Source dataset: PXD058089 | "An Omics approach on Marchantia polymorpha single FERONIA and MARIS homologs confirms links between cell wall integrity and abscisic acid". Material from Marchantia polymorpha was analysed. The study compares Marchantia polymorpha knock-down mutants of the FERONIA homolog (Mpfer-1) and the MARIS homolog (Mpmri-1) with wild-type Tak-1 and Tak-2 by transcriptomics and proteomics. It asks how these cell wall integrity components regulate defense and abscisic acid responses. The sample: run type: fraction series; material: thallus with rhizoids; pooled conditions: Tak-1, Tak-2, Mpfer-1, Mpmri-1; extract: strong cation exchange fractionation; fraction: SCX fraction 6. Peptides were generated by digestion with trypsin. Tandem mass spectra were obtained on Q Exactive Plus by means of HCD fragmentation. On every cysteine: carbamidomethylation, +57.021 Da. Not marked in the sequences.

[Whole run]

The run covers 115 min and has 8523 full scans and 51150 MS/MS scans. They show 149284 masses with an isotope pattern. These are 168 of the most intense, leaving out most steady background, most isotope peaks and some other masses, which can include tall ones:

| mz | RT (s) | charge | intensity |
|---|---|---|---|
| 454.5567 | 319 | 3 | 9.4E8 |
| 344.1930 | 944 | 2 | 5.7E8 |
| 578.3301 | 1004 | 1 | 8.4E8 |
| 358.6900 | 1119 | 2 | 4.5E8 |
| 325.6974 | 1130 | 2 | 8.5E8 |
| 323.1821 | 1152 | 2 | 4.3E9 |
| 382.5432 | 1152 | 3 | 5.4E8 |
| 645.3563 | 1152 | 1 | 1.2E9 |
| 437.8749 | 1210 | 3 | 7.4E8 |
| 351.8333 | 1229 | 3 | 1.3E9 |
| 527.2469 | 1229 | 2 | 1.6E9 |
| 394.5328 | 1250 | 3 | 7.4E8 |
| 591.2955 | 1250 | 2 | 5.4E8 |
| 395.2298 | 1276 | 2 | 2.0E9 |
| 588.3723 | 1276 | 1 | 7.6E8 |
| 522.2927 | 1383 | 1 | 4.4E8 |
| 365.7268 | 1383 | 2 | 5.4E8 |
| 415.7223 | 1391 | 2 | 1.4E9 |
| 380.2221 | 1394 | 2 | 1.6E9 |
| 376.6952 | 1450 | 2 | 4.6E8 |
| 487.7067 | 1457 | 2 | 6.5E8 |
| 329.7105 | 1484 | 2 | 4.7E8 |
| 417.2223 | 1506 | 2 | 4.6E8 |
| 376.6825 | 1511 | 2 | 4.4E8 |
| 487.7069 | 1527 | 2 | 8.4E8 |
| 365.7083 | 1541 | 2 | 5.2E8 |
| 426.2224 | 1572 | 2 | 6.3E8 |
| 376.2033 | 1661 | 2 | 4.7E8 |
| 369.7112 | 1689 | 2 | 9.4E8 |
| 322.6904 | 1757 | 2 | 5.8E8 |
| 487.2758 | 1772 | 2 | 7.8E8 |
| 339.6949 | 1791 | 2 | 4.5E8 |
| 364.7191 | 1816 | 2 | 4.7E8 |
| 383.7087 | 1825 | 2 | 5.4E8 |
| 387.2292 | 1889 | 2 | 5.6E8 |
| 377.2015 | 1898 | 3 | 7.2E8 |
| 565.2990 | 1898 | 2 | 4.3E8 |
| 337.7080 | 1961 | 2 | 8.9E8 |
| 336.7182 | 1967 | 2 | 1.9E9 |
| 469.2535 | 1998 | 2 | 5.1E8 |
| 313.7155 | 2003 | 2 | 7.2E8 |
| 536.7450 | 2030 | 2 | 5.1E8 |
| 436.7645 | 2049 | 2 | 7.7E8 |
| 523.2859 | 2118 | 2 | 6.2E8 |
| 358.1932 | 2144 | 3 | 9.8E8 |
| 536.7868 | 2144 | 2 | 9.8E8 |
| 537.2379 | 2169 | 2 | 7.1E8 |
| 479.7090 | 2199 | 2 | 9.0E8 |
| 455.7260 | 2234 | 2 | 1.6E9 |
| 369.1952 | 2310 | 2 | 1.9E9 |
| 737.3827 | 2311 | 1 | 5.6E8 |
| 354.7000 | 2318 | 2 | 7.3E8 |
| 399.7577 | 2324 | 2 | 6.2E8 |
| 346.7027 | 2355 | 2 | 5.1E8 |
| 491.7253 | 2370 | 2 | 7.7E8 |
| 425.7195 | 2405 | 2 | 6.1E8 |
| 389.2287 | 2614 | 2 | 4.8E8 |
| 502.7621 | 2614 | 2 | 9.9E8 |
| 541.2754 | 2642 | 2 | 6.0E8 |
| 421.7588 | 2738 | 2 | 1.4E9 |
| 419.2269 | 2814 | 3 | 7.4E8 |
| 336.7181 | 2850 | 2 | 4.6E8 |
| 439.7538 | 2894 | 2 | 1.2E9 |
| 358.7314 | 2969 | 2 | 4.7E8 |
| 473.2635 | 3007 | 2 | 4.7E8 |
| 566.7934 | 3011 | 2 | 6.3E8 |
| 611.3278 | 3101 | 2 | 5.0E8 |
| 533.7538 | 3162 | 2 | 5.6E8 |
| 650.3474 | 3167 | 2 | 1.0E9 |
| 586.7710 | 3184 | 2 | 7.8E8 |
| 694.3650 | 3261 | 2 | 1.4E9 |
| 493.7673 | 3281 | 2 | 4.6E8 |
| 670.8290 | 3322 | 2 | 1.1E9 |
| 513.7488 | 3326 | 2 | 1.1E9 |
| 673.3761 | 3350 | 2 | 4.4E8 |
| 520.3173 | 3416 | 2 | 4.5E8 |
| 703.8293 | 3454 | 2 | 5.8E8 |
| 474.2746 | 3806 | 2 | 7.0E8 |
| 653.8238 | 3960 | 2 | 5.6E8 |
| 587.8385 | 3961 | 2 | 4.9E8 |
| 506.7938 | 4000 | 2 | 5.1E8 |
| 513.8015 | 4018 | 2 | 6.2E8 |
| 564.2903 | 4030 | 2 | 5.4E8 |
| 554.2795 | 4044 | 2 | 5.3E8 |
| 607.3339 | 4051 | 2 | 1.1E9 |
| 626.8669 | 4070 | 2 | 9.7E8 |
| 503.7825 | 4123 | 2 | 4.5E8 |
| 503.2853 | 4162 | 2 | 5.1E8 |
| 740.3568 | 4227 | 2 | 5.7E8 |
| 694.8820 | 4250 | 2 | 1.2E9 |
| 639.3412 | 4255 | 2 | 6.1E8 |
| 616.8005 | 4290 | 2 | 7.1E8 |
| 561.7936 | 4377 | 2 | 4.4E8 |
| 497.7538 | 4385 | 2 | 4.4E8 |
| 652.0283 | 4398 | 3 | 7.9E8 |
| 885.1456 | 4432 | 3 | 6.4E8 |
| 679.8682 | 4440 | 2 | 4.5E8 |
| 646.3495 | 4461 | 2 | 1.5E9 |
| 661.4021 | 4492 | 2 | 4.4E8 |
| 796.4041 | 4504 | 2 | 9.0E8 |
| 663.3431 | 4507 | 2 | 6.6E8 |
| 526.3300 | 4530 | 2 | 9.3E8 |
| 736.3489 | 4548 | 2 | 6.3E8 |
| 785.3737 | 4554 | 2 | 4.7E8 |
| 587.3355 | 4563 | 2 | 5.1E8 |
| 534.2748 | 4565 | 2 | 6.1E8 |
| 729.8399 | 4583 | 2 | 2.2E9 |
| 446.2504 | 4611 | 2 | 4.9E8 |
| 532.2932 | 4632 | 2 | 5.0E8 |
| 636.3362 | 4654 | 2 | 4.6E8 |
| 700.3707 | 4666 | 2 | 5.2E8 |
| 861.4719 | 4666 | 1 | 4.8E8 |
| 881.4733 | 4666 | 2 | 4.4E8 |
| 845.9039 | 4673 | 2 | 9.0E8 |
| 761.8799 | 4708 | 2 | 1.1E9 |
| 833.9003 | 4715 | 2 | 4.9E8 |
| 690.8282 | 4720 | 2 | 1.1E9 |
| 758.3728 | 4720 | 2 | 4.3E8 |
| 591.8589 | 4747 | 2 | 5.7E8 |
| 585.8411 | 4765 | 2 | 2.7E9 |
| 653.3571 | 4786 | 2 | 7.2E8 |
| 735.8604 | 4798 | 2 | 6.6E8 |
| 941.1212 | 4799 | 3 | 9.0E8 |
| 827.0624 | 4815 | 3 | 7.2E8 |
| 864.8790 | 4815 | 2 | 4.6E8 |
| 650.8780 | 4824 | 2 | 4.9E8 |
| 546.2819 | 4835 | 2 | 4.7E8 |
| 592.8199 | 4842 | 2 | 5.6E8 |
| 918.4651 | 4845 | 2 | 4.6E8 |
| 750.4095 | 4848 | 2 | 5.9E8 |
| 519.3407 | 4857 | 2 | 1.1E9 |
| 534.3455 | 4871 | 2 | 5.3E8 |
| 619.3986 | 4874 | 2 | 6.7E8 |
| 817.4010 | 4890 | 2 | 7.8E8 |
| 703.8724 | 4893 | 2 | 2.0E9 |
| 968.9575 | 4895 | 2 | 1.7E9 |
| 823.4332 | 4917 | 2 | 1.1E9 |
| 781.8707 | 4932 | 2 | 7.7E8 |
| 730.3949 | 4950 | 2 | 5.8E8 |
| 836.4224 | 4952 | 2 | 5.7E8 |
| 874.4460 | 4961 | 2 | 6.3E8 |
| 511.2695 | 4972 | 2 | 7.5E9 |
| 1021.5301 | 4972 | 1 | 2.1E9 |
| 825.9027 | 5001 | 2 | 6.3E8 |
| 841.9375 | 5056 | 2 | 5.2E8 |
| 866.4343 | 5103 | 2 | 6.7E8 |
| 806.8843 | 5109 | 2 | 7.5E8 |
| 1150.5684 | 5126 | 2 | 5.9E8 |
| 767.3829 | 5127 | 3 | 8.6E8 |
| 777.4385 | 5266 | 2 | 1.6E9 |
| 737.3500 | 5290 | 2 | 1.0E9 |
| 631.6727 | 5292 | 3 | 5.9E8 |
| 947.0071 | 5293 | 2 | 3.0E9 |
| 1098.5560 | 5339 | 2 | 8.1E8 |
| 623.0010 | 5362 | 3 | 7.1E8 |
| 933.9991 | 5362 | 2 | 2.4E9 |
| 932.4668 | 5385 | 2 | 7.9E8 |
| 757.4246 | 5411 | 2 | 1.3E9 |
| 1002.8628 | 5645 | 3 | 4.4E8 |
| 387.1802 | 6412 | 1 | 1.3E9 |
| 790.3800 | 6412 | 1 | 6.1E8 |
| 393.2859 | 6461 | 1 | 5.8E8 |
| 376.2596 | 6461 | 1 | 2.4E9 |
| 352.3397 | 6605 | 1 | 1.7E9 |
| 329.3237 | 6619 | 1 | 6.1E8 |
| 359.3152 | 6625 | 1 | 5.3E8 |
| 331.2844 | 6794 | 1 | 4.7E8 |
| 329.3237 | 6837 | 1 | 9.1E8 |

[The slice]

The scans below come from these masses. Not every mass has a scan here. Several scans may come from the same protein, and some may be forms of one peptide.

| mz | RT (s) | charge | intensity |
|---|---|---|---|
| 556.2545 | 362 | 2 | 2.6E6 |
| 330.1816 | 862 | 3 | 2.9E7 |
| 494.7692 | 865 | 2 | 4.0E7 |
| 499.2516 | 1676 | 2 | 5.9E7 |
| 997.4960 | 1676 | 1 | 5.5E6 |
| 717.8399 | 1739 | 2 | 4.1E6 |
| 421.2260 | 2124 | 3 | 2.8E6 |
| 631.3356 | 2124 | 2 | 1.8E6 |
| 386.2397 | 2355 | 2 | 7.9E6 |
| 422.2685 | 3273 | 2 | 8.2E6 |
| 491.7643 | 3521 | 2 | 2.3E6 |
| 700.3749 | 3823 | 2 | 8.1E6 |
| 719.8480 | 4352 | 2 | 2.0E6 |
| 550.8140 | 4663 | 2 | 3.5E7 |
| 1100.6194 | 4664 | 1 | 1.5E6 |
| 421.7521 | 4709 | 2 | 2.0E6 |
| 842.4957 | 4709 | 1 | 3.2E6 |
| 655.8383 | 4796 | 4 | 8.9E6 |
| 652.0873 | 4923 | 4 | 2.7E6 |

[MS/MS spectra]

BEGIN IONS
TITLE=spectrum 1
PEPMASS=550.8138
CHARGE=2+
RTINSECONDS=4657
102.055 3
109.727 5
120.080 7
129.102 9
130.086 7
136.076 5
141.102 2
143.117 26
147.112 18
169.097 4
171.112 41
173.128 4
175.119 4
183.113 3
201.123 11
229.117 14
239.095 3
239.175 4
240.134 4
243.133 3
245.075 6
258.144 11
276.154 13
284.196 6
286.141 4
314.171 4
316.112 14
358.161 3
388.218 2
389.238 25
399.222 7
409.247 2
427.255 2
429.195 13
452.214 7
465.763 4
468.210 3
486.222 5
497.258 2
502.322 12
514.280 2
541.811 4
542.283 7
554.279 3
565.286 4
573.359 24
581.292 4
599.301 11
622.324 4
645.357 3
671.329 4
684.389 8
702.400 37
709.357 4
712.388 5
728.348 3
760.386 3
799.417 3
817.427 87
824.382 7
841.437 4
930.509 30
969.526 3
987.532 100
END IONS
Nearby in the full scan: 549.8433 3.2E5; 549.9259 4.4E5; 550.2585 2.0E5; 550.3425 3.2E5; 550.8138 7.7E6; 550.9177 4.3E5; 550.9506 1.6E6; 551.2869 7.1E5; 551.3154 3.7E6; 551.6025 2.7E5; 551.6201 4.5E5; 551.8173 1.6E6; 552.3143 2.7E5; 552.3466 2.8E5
Identified fragments: y9 987.53, y7 817.43, b2 171.11, y6 702.40, y8 930.51, a2 143.12, y3 389.24, y5 573.36, y1 147.11, internal LD 229.12, internal DEA 316.11, y2 276.15, internal LDEA 429.20, y4 502.32, b6 599.30, y2-H2O 258.14, internal LD-CO 201.12, y1-H2O 129.10, y6-H2O 684.39, y1-NH3 130.09, b4 399.22, internal DE 245.08, b3 284.20, b7 712.39, y8++ 465.76, internal GLD 286.14, b6-H2O 581.29, internal EAL 314.17, parent-H2O++ 541.81, y7-H2O 799.42, imm. E 102.06, internal LE 243.13, internal LDE 358.16, y9-H2O 969.53, internal EALL 427.26
Candidate: LGLDEALLEK 99%
From: Uncharacterized protein (AXG93_2018s1420, A0A176WFC4)

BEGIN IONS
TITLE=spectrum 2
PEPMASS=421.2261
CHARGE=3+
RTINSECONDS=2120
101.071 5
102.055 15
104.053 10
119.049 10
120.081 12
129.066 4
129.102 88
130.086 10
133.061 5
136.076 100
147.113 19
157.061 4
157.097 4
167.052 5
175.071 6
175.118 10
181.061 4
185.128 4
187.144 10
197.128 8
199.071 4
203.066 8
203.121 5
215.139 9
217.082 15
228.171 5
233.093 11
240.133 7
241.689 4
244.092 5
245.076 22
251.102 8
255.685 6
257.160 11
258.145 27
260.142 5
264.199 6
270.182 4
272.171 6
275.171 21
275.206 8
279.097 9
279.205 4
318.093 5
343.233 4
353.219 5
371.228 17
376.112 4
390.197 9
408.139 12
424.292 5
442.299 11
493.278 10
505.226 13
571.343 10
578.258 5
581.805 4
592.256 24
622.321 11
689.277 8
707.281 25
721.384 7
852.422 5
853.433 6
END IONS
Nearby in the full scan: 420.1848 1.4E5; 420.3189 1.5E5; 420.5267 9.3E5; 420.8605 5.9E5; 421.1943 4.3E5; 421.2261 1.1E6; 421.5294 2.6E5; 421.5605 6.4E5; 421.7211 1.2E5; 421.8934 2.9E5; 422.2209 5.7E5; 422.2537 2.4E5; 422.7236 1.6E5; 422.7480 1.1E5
Identified fragments: y1-H2O 129.10, y2-NH3 258.15, y6 707.28, y5 592.26, y2 275.17, y1 147.11, y4 505.23, y2-H2O 257.16, b4 442.30, y1-NH3 130.09, y3 390.20, y6-H2O 689.28, imm. Q 101.07, b2 228.17, internal DSD 318.09, b4-H2O 424.29, internal KIT 343.23, y10++ 581.81
Candidate: VKITLDSDDQK 99%
From: Uncharacterized protein (AXG93_2018s1420, A0A176WFC4)

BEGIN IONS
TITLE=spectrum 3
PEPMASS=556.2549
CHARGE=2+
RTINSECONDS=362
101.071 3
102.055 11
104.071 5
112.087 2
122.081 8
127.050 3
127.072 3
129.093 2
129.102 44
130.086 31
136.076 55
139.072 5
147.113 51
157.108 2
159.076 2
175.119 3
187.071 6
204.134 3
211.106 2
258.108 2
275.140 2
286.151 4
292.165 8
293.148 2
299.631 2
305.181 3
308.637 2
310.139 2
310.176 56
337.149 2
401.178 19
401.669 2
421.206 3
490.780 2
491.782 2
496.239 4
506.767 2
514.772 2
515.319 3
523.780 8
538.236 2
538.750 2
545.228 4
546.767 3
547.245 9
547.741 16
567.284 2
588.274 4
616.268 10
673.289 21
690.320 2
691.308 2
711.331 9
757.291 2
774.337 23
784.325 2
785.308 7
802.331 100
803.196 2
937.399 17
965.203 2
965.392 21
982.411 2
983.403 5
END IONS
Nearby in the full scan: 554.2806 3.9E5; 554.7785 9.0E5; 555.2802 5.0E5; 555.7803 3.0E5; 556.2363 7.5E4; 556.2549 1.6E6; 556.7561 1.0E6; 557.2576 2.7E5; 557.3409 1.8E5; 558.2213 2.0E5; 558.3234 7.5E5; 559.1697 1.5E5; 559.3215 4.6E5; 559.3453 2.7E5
Identified fragments: b8 802.33, y2 310.18, imm. Y 136.08, y1 147.11, y1-H2O 129.10, y1-NH3 130.09, a8 774.34, b7 673.29, b9 965.39, b3 401.18, a9 937.40, parent-NH3++ 547.74, imm. E 102.06, b6 616.27, parent-H2O++ 547.25, y7 711.33, y2-H2O 292.17, b8-NH3 785.31, internal GE 187.07, b5 545.23, y4 496.24, a6 588.27, b2 286.15, y3-H2O 421.21, y2-NH3 293.15, b7++ 337.15, b8-H2O 784.33, b6-H2O++ 299.63, y5-H2O++ 275.14, b6++ 308.64, internal SA 159.08, b8++ 401.67, imm. R-NH3 112.09, internal AGE 258.11
Candidate: REDGSAGEYK 99%
From: Long-chain-fatty-acid--CoA ligase (AXG93_960s1340, A0A176VG60)

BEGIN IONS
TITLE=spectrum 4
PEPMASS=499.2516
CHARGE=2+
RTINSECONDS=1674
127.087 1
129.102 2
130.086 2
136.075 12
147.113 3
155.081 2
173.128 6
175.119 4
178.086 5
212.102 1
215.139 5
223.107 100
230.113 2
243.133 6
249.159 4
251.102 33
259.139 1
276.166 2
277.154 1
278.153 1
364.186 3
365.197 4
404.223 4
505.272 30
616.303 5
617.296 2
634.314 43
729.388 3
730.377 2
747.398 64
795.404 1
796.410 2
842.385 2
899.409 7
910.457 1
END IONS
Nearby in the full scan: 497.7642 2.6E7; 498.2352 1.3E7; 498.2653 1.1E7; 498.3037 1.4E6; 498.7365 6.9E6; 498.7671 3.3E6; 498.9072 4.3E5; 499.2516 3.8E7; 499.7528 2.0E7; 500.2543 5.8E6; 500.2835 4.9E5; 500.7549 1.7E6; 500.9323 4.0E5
Identified fragments: a2 223.11, y6 747.40, y5 634.31, b2 251.10, y4 505.27, imm. Y 136.08, internal LE 243.13, internal LE-CO 215.14, y5-H2O 616.30, y1 175.12, y3 404.22, internal YL-CO 249.16, y6-H2O++ 365.20, y6-H2O 729.39, b3 364.19, y2 276.17, internal TQ 230.11, y6-NH3 730.38, internal TQ-H2O 212.10, y2-NH3 259.14, internal YL 277.15, y7 910.46
Candidate: SYLETQTR 99%
From: a variant or close relative of Uncharacterized protein (AXG93_2018s1420, A0A176WFC4)

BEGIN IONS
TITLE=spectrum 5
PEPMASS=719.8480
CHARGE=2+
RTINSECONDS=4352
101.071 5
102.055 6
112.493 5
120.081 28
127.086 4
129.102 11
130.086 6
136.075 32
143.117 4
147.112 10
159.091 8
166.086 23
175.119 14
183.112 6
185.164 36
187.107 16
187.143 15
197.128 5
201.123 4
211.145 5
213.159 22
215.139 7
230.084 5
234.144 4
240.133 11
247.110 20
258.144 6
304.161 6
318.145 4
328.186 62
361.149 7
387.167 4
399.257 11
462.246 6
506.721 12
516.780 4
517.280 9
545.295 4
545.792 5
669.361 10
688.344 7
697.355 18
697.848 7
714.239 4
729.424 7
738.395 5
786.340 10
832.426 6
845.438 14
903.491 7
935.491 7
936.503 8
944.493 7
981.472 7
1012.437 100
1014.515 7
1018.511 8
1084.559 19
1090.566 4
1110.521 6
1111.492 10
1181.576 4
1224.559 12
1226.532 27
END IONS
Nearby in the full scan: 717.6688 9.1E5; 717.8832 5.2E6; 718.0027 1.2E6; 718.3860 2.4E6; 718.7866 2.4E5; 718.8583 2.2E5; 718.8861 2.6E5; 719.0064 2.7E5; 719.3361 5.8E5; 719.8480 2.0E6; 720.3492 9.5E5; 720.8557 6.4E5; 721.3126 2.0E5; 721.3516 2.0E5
Identified fragments: y8 1012.44, b3 328.19, a2 185.16, imm. Y 136.08, y10 1226.53, b2 213.16, y1 175.12, y8++ 506.72, y6 786.34, imm. E 102.06, internal VP 197.13
Candidate: LVDVPEMEYTSR 90%
From: Long-chain-fatty-acid--CoA ligase (AXG93_960s1340, A0A176VG60)
Further peaks fit a co-eluting peptide: TLNENEYIGMVR, 2+, precursor 719.85. Ions: b2 215.14, y4 462.25, y6 738.40, y8 981.47, y9 1110.52, y10 1224.56

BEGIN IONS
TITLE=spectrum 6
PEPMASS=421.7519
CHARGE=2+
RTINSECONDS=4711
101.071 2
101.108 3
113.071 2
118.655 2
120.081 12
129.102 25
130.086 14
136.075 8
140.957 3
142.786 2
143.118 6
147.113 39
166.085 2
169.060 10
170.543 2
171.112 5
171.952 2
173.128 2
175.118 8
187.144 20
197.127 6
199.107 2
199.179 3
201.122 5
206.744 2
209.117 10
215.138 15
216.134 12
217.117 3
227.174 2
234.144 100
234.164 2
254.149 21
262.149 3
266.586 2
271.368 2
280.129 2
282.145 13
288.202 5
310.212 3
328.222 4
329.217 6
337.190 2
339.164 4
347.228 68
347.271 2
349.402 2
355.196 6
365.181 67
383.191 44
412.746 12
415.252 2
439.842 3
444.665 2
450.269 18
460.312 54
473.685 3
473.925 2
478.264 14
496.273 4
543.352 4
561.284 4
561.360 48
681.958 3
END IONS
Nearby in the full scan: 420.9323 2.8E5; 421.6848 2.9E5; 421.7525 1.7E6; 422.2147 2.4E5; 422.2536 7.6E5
Identified fragments: y2 234.14, y3 347.23, b4-H2O 365.18, y4 460.31, y5 561.36, b4 383.19, y1 147.11, y1-H2O 129.10, a3 254.15, internal LT-CO 187.14, internal LT 215.14, y1-NH3 130.09, b5-H2O 478.26, b3 282.15, y2-H2O 216.13, parent-H2O++ 412.75, b2 169.06, a4 355.20, internal GL-CO 143.12, internal LT-H2O 197.13, y3-H2O 329.22, internal LS 201.12, internal GL 171.11, b5 496.27, internal LTL 328.22, y5-H2O 543.35, internal LL-CO 199.18, imm. K 101.11, y2-NH3 217.12, internal LTL-H2O 310.21, internal LL 227.17, imm. Q 101.07, internal LS-CO 173.13, internal TLLS 415.25
Candidate: [-17.0265]-QGLTLLSK 99%
From: Uncharacterized protein (AXG93_2018s1420, A0A176WFC4)

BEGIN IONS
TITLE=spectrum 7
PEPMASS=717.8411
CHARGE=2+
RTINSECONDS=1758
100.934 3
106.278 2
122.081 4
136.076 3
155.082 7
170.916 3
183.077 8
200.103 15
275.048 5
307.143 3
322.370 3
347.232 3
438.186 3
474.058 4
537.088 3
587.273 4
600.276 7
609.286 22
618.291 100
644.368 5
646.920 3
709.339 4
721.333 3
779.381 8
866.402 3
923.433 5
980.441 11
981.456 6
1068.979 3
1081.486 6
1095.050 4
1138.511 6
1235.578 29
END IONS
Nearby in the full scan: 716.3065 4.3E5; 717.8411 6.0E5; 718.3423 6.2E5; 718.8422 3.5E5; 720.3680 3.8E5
Identified fragments: y15++ 618.29, y15 1235.58, y15-H2O++ 609.29, b2 200.10, y12 980.44, b2-NH3 183.08, y9 779.38, internal PG 155.08, y14 1138.51, y13 1081.49, y11 923.43, parent-NH3++ 709.34, y10 866.40
Candidate: AQPGTGGSGGGGAFGTR 90%
From: Clp ATPase C-terminal domain-containing protein (Mp_1g25800, A0AAF6AUA2)

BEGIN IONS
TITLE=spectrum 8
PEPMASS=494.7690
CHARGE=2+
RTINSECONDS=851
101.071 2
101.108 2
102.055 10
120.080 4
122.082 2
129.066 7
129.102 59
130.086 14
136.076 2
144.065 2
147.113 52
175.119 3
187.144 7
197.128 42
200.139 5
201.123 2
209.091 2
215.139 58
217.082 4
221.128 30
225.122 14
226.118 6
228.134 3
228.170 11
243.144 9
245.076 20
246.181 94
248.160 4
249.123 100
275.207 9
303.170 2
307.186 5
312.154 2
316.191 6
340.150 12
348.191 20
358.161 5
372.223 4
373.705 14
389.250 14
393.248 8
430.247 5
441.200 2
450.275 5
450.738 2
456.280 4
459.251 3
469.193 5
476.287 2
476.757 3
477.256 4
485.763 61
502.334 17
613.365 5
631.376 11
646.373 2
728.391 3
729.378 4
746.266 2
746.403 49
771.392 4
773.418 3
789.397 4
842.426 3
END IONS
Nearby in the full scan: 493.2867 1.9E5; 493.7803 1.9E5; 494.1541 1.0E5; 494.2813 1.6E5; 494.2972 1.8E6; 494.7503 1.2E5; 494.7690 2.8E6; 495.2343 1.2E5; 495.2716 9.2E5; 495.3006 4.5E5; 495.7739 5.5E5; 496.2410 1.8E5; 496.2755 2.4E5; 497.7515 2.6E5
Identified fragments: parent-H2O++ 485.76, y1-H2O 129.10, a2 215.14, y1 147.11, y6 746.40, internal DE 245.08, y4 502.33, y6++ 373.71, y1-NH3 130.09, b2-H2O 225.12, y3 389.25, b3-H2O 340.15, y5 631.38, a1 102.06, internal NK 243.14, y2 275.21, y5++ 316.19, y7++ 430.25, y5-H2O++ 307.19, internal IN-CO 200.14, y5-H2O 613.37, b3 358.16, b4-H2O 469.19, y6-NH3 729.38, internal DE-CO 217.08, y3-NH3 372.22, y6-H2O 728.39, b7 842.43, internal IN 228.13, imm. K 101.11
Candidate: EIDEINKK 99%
From: Uncharacterized protein (AXG93_2018s1420, A0A176WFC4)

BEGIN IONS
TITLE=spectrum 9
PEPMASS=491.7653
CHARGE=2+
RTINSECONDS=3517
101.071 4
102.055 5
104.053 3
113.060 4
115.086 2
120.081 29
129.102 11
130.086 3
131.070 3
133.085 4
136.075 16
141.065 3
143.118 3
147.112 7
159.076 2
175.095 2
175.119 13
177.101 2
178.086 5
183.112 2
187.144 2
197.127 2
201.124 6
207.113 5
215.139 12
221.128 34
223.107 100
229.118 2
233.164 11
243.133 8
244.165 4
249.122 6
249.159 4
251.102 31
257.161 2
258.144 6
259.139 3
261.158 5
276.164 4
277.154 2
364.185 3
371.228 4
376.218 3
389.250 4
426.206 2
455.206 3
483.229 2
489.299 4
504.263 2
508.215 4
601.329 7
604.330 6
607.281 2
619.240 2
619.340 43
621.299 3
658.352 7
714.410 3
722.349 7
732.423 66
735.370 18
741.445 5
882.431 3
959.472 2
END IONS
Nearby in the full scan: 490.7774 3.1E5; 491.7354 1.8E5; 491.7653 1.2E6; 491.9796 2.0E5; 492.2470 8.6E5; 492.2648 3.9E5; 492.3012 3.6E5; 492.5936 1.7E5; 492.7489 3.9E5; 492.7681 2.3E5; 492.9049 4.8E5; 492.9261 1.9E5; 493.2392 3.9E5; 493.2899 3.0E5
Identified fragments: a2 223.11, y6 732.42, y5 619.34, b2 251.10, imm. Y 136.08, y1 175.12, internal TL 215.14, internal LE 243.13, y5-H2O 601.33, imm. E 102.06, y2 276.16, y3 389.25, internal YL-CO 249.16, y6-H2O 714.41, b3 364.19, y2-NH3 259.14, internal TL-CO 187.14, internal YL 277.15, internal TL-H2O 197.13
Candidate: SYLETLTR 70%
From: Uncharacterized protein (AXG93_2018s1420, A0A176WFC4), if the peptide is right
Further peaks fit a co-eluting peptide: TFMDLTQK, 2+, precursor 492.25. Ions: y1 147.11, b2 249.12, y3 376.22, y4 489.30, y5 604.33, y6 735.37, y7 882.43

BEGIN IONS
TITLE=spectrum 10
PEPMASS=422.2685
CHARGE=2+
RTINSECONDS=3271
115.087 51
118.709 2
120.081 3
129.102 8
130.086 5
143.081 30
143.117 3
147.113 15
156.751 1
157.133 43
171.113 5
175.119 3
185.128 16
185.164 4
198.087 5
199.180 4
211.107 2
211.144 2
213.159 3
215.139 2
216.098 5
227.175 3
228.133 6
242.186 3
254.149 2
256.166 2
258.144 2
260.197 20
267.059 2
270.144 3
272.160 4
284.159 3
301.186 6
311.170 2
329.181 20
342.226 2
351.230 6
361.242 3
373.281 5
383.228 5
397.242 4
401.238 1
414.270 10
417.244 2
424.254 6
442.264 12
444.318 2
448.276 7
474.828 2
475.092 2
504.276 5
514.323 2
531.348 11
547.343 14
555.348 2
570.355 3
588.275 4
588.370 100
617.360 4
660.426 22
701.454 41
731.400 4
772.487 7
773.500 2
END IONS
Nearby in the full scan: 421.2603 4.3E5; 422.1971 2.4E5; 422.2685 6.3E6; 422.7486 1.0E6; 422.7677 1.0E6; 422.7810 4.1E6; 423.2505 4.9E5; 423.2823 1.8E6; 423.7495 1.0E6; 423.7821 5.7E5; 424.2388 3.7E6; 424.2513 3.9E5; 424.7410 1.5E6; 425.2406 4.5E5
Identified fragments: y6 588.37, a2 115.09, internal AI-CO 157.13, y7 701.45, b2 143.08, internal AIGS 329.18, y2 260.20, internal AI 185.13, y1 147.11, y5 531.35, y1-H2O 129.10, y8 772.49, y7++ 351.23, internal IG 171.11, y1-NH3 130.09, y3 373.28, internal GSA 216.10, internal GSA-H2O 198.09, internal LL-CO 199.18, internal SAL 272.16, y6-H2O 570.36, y2-H2O 242.19, internal LL 227.18, internal IG-CO 143.12, b3 256.17, internal SAL-H2O 254.15, y4 444.32, y7-H2O++ 342.23, y5-NH3 514.32, internal IGS 258.14
Candidate: AAIGSALLK 99%
From: Long-chain-fatty-acid--CoA ligase (AXG93_960s1340, A0A176VG60)

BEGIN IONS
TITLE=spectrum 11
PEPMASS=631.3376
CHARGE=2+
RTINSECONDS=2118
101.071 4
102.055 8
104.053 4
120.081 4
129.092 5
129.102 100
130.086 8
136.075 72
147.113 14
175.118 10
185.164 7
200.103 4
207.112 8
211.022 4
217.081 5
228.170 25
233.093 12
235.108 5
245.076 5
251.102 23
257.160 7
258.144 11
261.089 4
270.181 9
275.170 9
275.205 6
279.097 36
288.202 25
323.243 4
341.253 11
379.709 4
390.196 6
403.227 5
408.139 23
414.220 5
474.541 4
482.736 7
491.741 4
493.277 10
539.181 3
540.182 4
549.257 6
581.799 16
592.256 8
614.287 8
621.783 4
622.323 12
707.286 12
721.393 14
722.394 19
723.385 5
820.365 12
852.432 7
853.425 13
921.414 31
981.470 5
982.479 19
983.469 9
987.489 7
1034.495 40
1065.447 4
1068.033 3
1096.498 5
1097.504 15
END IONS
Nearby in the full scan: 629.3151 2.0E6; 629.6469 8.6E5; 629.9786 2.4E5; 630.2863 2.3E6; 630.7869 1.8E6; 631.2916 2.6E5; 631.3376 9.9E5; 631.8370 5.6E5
Same neutral mass as scan 2, in a different charge state and at about the same time. Shared peaks include that scan's b2, y1, y2, y3, y5, y6 and y10++.
Identified fragments: y1-H2O 129.10, y9 1034.50, y8 921.41, b2 228.17, y10++ 581.80, y1 147.11, y7 820.37, parent-H2O++ 622.32, y6 707.29, b3 341.25, y2-NH3 258.14, y2 275.17, y5 592.26, y1-NH3 130.09, b9 987.49, y2-H2O 257.16, y3 390.20, b3-H2O 323.24, imm. Q 101.07
Candidate: VKITLDSDDQK 99%
From: Uncharacterized protein (AXG93_2018s1420, A0A176WFC4)
Further peaks fit a co-eluting peptide: YDEMVESMKK, 2+, precursor 630.29. Ions: y2 275.21, b2 279.10, b3 408.14, y4 493.28, b4 539.18, y6 721.39, y7 852.43, y8 981.47, y9 1096.50

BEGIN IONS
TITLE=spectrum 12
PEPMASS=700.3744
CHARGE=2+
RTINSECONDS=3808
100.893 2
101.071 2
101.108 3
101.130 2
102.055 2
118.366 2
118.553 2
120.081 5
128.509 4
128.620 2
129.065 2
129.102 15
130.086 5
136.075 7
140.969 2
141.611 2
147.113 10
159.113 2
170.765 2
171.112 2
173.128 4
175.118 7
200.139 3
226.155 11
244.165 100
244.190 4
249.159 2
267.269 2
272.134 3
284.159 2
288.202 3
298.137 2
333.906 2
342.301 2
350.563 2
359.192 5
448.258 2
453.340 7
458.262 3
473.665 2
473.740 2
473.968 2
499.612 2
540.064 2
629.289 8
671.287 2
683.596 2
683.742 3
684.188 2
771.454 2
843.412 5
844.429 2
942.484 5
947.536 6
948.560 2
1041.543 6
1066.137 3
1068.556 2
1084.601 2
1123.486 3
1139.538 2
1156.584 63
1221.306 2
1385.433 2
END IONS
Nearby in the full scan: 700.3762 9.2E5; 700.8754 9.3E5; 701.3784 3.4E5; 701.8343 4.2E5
Identified fragments: y2 244.17, b10 1156.58, y1-H2O 129.10, y2-H2O 226.16, y1 147.11, b5 629.29, b9 1041.54, y3 359.19, y1-NH3 130.09, b7 843.41, b8 942.48, y4 458.26, b2 272.13, imm. K 101.11, b10-NH3 1139.54, y7 771.45, imm. E 102.06
Candidate: RDELDTLVVDPK 99%
From: Uncharacterized protein (AXG93_2018s1420, A0A176WFC4)

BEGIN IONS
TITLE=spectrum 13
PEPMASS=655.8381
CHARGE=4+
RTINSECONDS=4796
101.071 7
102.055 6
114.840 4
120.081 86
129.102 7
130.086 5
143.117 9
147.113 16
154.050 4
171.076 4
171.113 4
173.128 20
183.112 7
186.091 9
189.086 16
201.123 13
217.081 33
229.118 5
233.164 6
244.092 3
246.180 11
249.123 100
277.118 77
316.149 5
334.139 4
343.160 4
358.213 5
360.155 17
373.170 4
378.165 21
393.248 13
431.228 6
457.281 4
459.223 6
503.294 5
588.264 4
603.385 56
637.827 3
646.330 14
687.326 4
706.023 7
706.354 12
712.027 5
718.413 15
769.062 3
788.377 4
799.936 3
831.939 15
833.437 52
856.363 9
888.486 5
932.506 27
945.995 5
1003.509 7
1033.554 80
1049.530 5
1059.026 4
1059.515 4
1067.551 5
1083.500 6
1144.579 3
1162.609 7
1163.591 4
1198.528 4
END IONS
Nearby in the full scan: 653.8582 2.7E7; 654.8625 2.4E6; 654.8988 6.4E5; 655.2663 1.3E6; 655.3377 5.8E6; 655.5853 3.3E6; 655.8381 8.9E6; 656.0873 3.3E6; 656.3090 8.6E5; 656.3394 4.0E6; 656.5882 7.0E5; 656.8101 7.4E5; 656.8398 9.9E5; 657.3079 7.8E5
Identified fragments: b2 217.08, y1 147.11, a2 189.09, y15++ 831.94, y18++ 1003.51, imm. Q 101.07, y1-H2O 129.10, imm. E 102.06, y17++ 946.00, y19+++ 712.03, y1-NH3 130.09, y16++ 888.49, b3 316.15, b22-H2O++ 1163.59, b4 373.17, y15-CH4SO++ 799.94
Candidate: SEVGIQDDLGADKLTM[+15.9949]QALDKVEK picked at isotope +1 90%
From: Uncharacterized protein (AXG93_2018s1420, A0A176WFC4)

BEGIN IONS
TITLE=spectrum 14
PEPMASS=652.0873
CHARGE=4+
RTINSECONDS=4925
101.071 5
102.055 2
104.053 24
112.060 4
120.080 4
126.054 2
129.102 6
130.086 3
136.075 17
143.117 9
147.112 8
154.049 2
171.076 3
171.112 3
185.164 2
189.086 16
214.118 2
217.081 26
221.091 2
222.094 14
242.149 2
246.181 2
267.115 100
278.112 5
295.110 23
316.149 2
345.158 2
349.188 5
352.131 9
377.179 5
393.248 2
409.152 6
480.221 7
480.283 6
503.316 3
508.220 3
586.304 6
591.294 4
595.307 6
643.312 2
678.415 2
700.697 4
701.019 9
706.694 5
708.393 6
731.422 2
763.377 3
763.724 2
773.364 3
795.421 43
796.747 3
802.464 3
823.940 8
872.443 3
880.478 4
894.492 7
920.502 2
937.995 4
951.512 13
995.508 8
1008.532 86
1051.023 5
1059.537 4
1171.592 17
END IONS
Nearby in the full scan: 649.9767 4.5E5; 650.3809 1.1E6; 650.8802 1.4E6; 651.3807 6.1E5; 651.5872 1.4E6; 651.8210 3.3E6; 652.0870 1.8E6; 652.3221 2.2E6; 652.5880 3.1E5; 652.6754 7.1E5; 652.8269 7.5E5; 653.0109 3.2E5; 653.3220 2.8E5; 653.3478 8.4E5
Identified fragments: y14++ 795.42, b2 217.08, imm. M 104.05, a2 189.09, y15++ 823.94, y18++ 995.51, y1 147.11, y1-H2O 129.10, y19+++ 706.69, imm. Q 101.07, y19++ 1059.54, y17++ 938.00, y16++ 880.48, y1-NH3 130.09, y7 802.46, y4 503.32, b15-NH3++ 763.38, b3 316.15, imm. E 102.06, internal LGA 242.15, y6 731.42
Candidate: SEVGIQDDLGADKLTMQALDKVEK picked at isotope +2 99%
From: Uncharacterized protein (AXG93_2018s1420, A0A176WFC4)

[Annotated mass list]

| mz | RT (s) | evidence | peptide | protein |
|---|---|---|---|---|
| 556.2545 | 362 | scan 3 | REDGSAGEYK | Long-chain-fatty-acid--CoA ligase (A0A176VG60) |
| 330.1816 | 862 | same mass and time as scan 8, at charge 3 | EIDEINKK | Uncharacterized protein (A0A176WFC4) |
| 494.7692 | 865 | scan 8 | EIDEINKK | Uncharacterized protein (A0A176WFC4) |
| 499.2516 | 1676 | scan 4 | SYLETQTR | a variant or close relative of Uncharacterized protein (A0A176WFC4) |
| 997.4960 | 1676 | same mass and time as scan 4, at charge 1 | SYLETQTR | a variant or close relative of Uncharacterized protein (A0A176WFC4) |
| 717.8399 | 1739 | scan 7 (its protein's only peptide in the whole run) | AQPGTGGSGGGGAFGTR | Clp ATPase C-terminal domain-containing protein (A0AAF6AUA2) (rests on one peptide) |
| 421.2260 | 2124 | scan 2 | VKITLDSDDQK | Uncharacterized protein (A0A176WFC4) |
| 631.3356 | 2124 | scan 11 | VKITLDSDDQK | Uncharacterized protein (A0A176WFC4) |
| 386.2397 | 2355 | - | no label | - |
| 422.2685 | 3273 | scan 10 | AAIGSALLK | Long-chain-fatty-acid--CoA ligase (A0A176VG60) |
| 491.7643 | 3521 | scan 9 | SYLETLTR (uncertain) | Uncharacterized protein (A0A176WFC4), if the peptide is right |
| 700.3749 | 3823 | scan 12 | RDELDTLVVDPK | Uncharacterized protein (A0A176WFC4) |
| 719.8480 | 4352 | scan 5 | LVDVPEMEYTSR | Long-chain-fatty-acid--CoA ligase (A0A176VG60) |
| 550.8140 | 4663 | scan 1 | LGLDEALLEK | Uncharacterized protein (A0A176WFC4) |
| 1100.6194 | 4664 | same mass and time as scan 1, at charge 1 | LGLDEALLEK | Uncharacterized protein (A0A176WFC4) |
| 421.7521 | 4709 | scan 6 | [-17.0265]-QGLTLLSK | Uncharacterized protein (A0A176WFC4) |
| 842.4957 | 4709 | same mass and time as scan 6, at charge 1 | [-17.0265]-QGLTLLSK | Uncharacterized protein (A0A176WFC4) |
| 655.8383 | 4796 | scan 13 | SEVGIQDDLGADKLTM[+15.9949]QALDKVEK picked at isotope +1 | Uncharacterized protein (A0A176WFC4) |
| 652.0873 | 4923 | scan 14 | SEVGIQDDLGADKLTMQALDKVEK picked at isotope +2 | Uncharacterized protein (A0A176WFC4) |

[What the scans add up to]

- Scans 1, 2, 4, 6, 8, 11, 12, 13 and 14: 7 peptides of Uncharacterized protein (AXG93_2018s1420, A0A176WFC4) or of its close relatives. Scan 9 may belong here too.
- Scans 3, 5 and 10: 3 peptides of Long-chain-fatty-acid--CoA ligase (AXG93_960s1340, A0A176VG60). These scans cover residues 108-117, 129-137 and 480-491 of its 726 residues.